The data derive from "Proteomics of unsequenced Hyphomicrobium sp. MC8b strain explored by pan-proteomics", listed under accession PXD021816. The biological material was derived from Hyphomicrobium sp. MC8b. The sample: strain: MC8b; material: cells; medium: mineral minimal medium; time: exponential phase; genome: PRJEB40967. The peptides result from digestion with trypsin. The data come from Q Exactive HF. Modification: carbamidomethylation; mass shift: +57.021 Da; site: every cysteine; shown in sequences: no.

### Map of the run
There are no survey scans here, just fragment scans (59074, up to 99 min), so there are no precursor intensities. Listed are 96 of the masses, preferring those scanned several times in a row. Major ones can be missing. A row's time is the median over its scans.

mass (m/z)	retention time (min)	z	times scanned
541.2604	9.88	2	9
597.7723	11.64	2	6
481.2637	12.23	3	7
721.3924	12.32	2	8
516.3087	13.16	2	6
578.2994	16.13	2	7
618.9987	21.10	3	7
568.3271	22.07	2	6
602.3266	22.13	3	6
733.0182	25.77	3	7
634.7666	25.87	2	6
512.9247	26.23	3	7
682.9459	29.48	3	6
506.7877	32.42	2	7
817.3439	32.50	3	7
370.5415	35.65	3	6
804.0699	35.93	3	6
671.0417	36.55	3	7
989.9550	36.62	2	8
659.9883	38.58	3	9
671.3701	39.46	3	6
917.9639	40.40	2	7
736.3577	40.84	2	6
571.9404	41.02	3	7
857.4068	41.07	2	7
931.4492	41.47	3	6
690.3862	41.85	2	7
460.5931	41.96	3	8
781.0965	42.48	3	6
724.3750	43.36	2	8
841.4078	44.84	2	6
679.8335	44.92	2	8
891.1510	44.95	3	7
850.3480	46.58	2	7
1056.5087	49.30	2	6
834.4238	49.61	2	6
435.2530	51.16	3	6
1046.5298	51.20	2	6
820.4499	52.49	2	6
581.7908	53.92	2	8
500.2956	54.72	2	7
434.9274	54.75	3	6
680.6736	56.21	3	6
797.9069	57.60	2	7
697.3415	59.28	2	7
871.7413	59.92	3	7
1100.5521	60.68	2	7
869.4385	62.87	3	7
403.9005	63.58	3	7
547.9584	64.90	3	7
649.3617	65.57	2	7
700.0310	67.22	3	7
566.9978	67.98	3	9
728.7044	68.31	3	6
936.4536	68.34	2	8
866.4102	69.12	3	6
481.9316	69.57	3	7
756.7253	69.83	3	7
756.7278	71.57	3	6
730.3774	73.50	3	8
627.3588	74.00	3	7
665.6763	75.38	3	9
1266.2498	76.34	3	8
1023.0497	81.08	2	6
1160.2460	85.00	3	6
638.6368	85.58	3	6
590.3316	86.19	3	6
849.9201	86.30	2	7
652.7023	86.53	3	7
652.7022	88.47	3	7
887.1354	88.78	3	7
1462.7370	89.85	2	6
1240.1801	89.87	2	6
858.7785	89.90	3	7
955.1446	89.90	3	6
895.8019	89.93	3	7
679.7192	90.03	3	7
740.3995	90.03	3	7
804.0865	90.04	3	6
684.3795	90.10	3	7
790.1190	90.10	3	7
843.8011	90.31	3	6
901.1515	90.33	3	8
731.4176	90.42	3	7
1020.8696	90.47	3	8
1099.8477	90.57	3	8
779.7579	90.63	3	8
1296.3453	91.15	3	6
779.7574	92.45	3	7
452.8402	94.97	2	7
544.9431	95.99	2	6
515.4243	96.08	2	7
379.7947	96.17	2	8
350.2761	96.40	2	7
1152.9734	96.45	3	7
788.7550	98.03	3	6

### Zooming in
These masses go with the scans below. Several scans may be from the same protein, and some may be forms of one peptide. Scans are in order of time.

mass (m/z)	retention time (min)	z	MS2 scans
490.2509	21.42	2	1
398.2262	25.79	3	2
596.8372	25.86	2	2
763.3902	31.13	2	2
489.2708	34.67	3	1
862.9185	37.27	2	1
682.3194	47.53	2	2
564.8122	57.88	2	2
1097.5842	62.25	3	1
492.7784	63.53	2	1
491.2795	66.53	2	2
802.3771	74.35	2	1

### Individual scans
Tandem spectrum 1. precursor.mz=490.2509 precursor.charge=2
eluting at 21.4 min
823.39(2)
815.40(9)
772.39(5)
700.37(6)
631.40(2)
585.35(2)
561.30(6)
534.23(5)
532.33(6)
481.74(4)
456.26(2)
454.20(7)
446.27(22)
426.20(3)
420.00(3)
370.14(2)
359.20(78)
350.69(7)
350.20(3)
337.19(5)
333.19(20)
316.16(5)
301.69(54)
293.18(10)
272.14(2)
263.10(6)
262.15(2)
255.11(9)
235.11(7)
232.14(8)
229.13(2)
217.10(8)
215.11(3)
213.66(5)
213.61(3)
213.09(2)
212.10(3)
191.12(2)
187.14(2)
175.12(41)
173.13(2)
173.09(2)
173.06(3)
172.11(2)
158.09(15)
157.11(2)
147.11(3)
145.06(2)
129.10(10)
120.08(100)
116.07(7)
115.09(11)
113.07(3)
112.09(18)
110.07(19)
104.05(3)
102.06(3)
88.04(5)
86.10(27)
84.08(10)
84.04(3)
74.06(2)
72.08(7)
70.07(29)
Plausible peptides:
1. FDDRITGR (prob. 99%)
From: Acetolactate synthase (HYPDE_33398, U3GML9, Hyphomicrobium denitrificans)
What each peak is:
imm F 120.08
y6²⁺ 359.20
y5²⁺ 301.69
y1 175.12
imm L/I 86.10
y4 446.27
y3 333.19
imm R-NH3 112.09
y1-NH3 158.09
y5-NH3²⁺ 293.18
y7-NH3 815.40
y2 232.14
y6-NH3²⁺ 350.69
a2 235.11
y6-NH3 700.37
b2 263.10
imm D 88.04
y3-NH3 316.16
b4 534.23
prec-NH3²⁺ 481.74
y6-H2O²⁺ 350.20
y2-NH3 215.11
y5-NH3 585.35
imm T 74.06
int DR 272.14
y1-H2O 157.11

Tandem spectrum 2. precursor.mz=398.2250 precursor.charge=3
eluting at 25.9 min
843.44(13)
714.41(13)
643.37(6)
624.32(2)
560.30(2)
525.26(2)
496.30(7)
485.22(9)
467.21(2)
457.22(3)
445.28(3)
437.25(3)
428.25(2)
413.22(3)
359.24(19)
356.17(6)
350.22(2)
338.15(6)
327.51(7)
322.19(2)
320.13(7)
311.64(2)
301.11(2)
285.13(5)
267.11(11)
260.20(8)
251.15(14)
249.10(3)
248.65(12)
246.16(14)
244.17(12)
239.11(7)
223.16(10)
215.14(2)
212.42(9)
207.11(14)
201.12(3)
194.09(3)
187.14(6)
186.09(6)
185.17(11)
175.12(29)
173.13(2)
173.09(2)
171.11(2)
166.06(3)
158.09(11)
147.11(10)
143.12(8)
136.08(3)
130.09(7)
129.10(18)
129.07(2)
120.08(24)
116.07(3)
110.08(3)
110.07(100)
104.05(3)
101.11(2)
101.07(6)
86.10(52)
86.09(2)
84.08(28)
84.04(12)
Plausible peptides:
1. VLHEAFHIAR (prob. 99%)
From: Acetolactate synthase (HYPDE_33398, U3GML9, Hyphomicrobium denitrificans)
What each peak is:
imm H 110.07
imm L/I 86.10
y1 175.12
imm F 120.08
y3 359.24
y2 246.16
int LH 251.15
y6 714.41
y7 843.44
y4²⁺ 248.65
imm E-H2O 84.04
y1-NH3 158.09
int HE 267.11
a2 185.17
int LH-CO 223.16
int HEAF 485.22
int HE-CO 239.11
int HEA-H2O 320.13
y8³⁺ 327.51
y4 496.30
y5 643.37
int AFH 356.17
int HEA 338.15
int FH 285.13
int HE-H2O 249.10
y7-H2O²⁺ 413.22
y5²⁺ 322.19
b3 350.22

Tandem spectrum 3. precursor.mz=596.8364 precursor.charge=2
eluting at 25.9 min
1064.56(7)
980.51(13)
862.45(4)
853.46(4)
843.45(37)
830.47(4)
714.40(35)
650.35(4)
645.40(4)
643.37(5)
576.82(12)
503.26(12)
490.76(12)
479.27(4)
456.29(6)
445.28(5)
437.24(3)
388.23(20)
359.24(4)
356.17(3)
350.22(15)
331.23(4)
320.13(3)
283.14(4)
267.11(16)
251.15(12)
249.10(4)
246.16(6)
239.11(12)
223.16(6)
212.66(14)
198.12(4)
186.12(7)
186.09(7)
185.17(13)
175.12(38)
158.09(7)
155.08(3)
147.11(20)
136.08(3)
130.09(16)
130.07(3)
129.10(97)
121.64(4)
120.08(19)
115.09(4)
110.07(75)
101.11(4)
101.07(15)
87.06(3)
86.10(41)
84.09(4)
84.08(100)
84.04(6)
The same neutral mass as scan 2, at another charge and at about the same time. Recurring here: that scan's b3, y1, y2, y3, y5, y6 and y7.
Plausible peptides:
1. VLHEAFHIAR (prob. 90%)
From: Acetolactate synthase (HYPDE_33398, U3GML9, Hyphomicrobium denitrificans)
What each peak is:
imm H 110.07
imm L/I 86.10
y1 175.12
y7 843.45
y6 714.40
imm F 120.08
int HE 267.11
b3 350.22
a2 185.17
y8 980.51
int LH 251.15
y8²⁺ 490.76
int HE-CO 239.11
y1-NH3 158.09
y2 246.16
imm E-H2O 84.04
int LH-CO 223.16
y5 643.37
y3 359.24
int HE-H2O 249.10
b4 479.27
int AFH 356.17

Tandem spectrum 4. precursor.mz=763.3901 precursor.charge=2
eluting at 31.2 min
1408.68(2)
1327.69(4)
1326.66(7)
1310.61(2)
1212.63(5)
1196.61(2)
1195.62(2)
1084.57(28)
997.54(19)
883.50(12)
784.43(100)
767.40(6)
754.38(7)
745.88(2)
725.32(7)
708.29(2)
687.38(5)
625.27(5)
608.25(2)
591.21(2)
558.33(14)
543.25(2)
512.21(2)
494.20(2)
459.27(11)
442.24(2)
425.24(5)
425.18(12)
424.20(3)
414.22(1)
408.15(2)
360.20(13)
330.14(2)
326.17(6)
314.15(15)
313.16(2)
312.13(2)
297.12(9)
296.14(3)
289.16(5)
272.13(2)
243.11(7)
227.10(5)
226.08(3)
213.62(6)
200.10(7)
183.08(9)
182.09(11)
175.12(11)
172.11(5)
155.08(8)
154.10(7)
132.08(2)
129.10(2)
Plausible peptides:
1. QANQSNIPDVVANR (prob. 99%)
What each peak is:
y10 1084.57
y9 997.54
b3 314.15
y5 558.33
y3 360.20
y8 883.50
b4-NH3 425.18
y4 459.27
y1 175.12
b2-H2O 182.09
b2-NH3 183.08
b3-NH3 297.12
prec-H2O²⁺ 754.38
y12 1326.66
int NQ 243.11
b2 200.10
int IPD 326.17
b6-H2O 625.27
y2 289.16
a2 172.11
y11 1212.63
int IPDV 425.24
b4-H2O 424.20
b3-H2O 296.14
y2-NH3 272.13
b5-NH3 512.21
int NQS-H2O 312.13
y4-NH3 442.24
int NQS 330.14

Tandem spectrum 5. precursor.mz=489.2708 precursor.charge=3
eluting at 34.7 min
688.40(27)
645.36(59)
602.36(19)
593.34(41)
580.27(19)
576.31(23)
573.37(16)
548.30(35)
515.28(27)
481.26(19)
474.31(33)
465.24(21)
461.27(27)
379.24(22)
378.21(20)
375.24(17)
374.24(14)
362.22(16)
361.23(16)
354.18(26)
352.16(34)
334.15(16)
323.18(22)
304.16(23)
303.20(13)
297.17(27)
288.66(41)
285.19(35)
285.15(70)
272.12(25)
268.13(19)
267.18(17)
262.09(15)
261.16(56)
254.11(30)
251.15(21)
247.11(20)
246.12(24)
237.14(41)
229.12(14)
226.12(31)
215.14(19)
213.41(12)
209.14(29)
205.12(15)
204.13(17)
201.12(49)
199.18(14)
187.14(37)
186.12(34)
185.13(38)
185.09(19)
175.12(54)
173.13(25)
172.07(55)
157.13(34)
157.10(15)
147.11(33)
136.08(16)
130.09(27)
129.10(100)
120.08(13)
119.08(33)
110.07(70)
Plausible peptides:
1. KIHVDIDPSSINK (prob. 99%)
From: Acetolactate synthase (HYPDE_33398, U3GML9, Hyphomicrobium denitrificans)
What each peak is:
y1-H2O 129.10
imm H 110.07
y6 645.36
y2 261.16
b5 593.34
b5-NH3²⁺ 288.66
y5 548.30
int HVD 352.16
y1 147.11
int PSS-H2O 254.11
b6-H2O 688.40
y1-NH3 130.09
b5²⁺ 297.17
y4 461.27
int PSS 272.12
b5-NH3 576.31
y6²⁺ 323.18
b3 379.24
int IHVD 465.24
b3-NH3 362.22
b3-H2O 361.23
y3 374.24

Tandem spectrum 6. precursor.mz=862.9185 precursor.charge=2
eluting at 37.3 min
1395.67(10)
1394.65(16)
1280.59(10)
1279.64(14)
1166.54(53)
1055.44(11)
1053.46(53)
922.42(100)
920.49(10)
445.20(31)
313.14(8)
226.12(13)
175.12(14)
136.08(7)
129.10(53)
Plausible peptides:
1. NSKDIIMPQYACQR picked at isotope +1 (prob. 90%)
From: a variant or close relative of Acetolactate synthase (HYPDE_33398, U3GML9, Hyphomicrobium denitrificans)
What each peak is:
y7 922.42
y9 1166.54
y8 1053.46
b4 445.20
y11 1394.65
y1 175.12
y10 1279.64
int PQ 226.12
b3-NH3 313.14
imm Y 136.08

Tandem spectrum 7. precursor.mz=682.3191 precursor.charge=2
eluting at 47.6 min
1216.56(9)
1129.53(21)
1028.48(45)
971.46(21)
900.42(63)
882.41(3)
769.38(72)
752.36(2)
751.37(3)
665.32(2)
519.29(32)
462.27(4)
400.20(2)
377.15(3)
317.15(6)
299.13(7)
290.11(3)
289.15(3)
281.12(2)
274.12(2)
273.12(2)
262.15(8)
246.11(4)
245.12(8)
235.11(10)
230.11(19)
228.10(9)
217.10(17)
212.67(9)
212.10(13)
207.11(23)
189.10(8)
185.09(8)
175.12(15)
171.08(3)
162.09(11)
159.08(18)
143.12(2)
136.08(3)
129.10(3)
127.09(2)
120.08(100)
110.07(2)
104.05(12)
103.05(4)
Plausible peptides:
1. FSTGAM[Oxidation]SFGSISR (prob. 99%)
What each peak is:
imm F 120.08
y8 900.42
y10 1028.48
y5 519.29
a2 207.11
y9 971.46
y11 1129.53
int TGA 230.11
int TG 159.08
b2-H2O 217.10
y1 175.12
int TGA-H2O 212.10
imm M 104.05
b2 235.11
int STG-H2O 228.10
y12 1216.56
y2-NH3 245.12
y2 262.15
int STGA 317.15
int STG 246.11
y4 462.27
y8-H2O 882.41
int TGAM[Oxidation] 377.15

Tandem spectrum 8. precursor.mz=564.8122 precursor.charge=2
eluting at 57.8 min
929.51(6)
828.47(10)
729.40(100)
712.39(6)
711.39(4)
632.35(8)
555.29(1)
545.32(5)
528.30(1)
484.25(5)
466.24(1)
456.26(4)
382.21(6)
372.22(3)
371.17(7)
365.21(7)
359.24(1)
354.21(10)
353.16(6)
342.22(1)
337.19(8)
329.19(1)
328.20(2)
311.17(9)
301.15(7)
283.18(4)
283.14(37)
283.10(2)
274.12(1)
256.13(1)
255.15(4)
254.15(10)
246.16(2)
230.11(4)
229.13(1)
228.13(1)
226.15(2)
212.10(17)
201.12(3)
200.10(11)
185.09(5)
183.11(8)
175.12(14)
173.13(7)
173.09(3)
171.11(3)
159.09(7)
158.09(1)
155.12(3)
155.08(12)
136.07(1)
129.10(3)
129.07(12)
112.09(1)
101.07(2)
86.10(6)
Plausible peptides:
1. AGATVPSWLAR (prob. 99%)
What each peak is:
y6 729.40
b4-H2O 283.14
int GAT-H2O 212.10
y1 175.12
int AT-H2O 155.08
b2 129.07
b3 200.10
y7 828.47
int TV-H2O 183.11
y5 632.35
b4 301.15
int TV-CO 173.13
y6²⁺ 365.21
imm W 159.09
int PSW 371.17
y8 929.51
b5-H2O 382.21
int PSW-H2O 353.16
y6-NH3 712.39
imm L/I 86.10
int PSWL 484.25
y4 545.32
int PS 185.09
int GAT 230.11
y6-H2O 711.39
y8-H2O²⁺ 456.26
int TV 201.12
int AT 173.09
a2 101.07
y2 246.16
int SW 274.12
int PSWLA 555.29
y2-NH3 229.13
y3 359.24
imm R-NH3 112.09
y1-NH3 158.09
y3-NH3 342.22
y4-NH3 528.30

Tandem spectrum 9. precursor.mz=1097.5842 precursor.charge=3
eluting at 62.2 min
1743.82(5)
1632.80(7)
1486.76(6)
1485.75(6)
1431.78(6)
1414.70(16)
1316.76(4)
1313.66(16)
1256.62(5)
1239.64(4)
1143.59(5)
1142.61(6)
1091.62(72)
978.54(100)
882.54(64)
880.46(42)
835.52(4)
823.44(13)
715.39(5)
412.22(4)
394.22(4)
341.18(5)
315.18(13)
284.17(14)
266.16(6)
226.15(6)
Plausible peptides:
1. TGRPGPVVVDIPKDVQFATGNYVGPSNIQHK (prob. 90%)
From: Acetolactate synthase (HYPDE_33398, U3GML9, Hyphomicrobium denitrificans)
What each peak is:
b10 978.54
b11 1091.62
y8 880.46
y13 1414.70
y12 1313.66
y2 284.17
b3 315.18
y7 823.44
y15 1632.80
y10 1142.61
y2-H2O 266.16
y14 13C 1486.76
b14 1431.78
y14 1485.75
int PK 226.15
y16-NH3 1743.82
int PKD 341.18
y11 1256.62
b13 1316.76
b4-H2O 394.22
y7²⁺ 412.22

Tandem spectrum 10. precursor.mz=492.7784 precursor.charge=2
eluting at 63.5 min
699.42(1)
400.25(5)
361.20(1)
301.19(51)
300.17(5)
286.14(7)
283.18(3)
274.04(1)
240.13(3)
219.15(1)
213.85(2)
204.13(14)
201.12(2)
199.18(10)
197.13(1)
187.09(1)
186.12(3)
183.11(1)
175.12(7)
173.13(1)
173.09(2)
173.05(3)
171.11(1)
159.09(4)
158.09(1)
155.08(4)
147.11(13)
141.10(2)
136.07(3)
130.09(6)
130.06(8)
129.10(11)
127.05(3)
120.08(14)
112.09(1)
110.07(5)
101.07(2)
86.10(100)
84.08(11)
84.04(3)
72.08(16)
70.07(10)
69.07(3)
Plausible peptides:
1. GDILWVPGK (prob. 90%)
What each peak is:
imm L/I 86.10
y3 301.19
imm V 72.08
y2 204.13
y1 147.11
y1-H2O 129.10
imm K-NH3 84.08
imm P 70.07
b3 286.14
y1-NH3 130.09
int LW 300.17
y4 400.25
imm W 159.09
int PG 155.08
y3-H2O 283.18
y2-H2O 186.12
b2 173.05
int VP 197.13
y6 699.42

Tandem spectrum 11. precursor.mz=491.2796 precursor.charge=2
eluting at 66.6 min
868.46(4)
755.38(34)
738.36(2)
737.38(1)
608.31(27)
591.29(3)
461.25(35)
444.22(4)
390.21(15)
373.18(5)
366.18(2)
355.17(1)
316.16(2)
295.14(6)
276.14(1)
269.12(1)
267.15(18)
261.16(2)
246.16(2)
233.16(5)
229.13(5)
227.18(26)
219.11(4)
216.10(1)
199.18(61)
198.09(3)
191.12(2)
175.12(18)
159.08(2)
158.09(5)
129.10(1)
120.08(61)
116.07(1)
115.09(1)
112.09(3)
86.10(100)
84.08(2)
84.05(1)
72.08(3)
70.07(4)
Plausible peptides:
1. LLFFAGSAR (prob. 99%)
From: NAD(P)H-dependent FMN reductase (SAMN04488557_3382, A0A1I7NTB6, Hyphomicrobium facile)
What each peak is:
imm L/I 86.10
imm F 120.08
a2 199.18
y5 461.25
y7 755.38
y6 608.31
b2 227.18
int FF-CO 267.15
y1 175.12
y4 390.21
int FF 295.14
y1-NH3 158.09
y2-NH3 229.13
y4-NH3 373.18
int LF-CO 233.16
y5-NH3 444.22
int FA 219.11
y8 868.46
y6-NH3 591.29
imm R-NH3 112.09
int AGS-H2O 198.09
y3-NH3 316.16
int LF 261.16
int FFA 366.18
int SA 159.08
y7-NH3 738.36
y2 246.16
int FA-CO 191.12
int AGS 216.10
y7-H2O 737.38

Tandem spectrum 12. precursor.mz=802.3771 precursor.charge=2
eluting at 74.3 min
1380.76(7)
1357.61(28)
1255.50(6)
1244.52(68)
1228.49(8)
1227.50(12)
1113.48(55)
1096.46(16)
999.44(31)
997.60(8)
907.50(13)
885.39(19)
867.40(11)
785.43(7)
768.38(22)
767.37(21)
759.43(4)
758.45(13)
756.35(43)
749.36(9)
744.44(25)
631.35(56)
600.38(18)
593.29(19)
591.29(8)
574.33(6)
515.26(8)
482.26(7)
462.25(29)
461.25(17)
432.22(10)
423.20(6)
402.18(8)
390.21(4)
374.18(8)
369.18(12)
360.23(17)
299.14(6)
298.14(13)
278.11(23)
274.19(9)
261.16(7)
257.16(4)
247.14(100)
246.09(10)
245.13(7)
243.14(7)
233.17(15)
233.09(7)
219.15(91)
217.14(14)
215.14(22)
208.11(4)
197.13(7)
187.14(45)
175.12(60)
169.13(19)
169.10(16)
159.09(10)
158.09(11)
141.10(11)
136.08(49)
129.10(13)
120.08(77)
Plausible peptides:
1. VFIMNNEYMGMVR (prob. 99%)
From: a variant or close relative of Acetolactate synthase (HYPDE_33398, U3GML9, Hyphomicrobium denitrificans)
What each peak is:
b2 247.14
a2 219.15
imm F 120.08
y10 1244.52
y1 175.12
y9 1113.48
imm Y 136.08
y6 756.35
y8 999.44
y4 462.25
y11 1357.61
y5 593.29
y7 885.39
b3 360.23
y9-NH3 1096.46
int FI-CO 233.17
int IM-CO 217.14
y10-NH3 1227.50
y1-NH3 158.09
int MN 246.09
y2 274.19
int FI 261.16
int IM 245.13
y2-NH3 257.16

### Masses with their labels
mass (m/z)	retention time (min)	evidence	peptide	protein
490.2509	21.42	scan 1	FDDRITGR	Acetolactate synthase (U3GML9)
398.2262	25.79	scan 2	VLHEAFHIAR	Acetolactate synthase (U3GML9)
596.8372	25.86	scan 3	VLHEAFHIAR	Acetolactate synthase (U3GML9)
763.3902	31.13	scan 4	QANQSNIPDVVANR	-
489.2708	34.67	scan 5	KIHVDIDPSSINK	Acetolactate synthase (U3GML9)
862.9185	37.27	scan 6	NSKDIIMPQYACQR picked at isotope +1	a variant or close relative of Acetolactate synthase (U3GML9)
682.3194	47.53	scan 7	FSTGAM[Oxidation]SFGSISR	-
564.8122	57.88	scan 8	AGATVPSWLAR	-
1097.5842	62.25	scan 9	TGRPGPVVVDIPKDVQFATGNYVGPSNIQHK	Acetolactate synthase (U3GML9)
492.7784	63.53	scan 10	GDILWVPGK	-
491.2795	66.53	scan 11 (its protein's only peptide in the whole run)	LLFFAGSAR	NAD(P)H-dependent FMN reductase (A0A1I7NTB6) (rests on one peptide)
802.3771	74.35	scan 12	VFIMNNEYMGMVR	a variant or close relative of Acetolactate synthase (U3GML9)

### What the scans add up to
- Scans 1, 2, 3, 5, 6, 9 and 12: 6 peptides of Acetolactate synthase (HYPDE_33398, U3GML9, Hyphomicrobium denitrificans) or of its close relatives.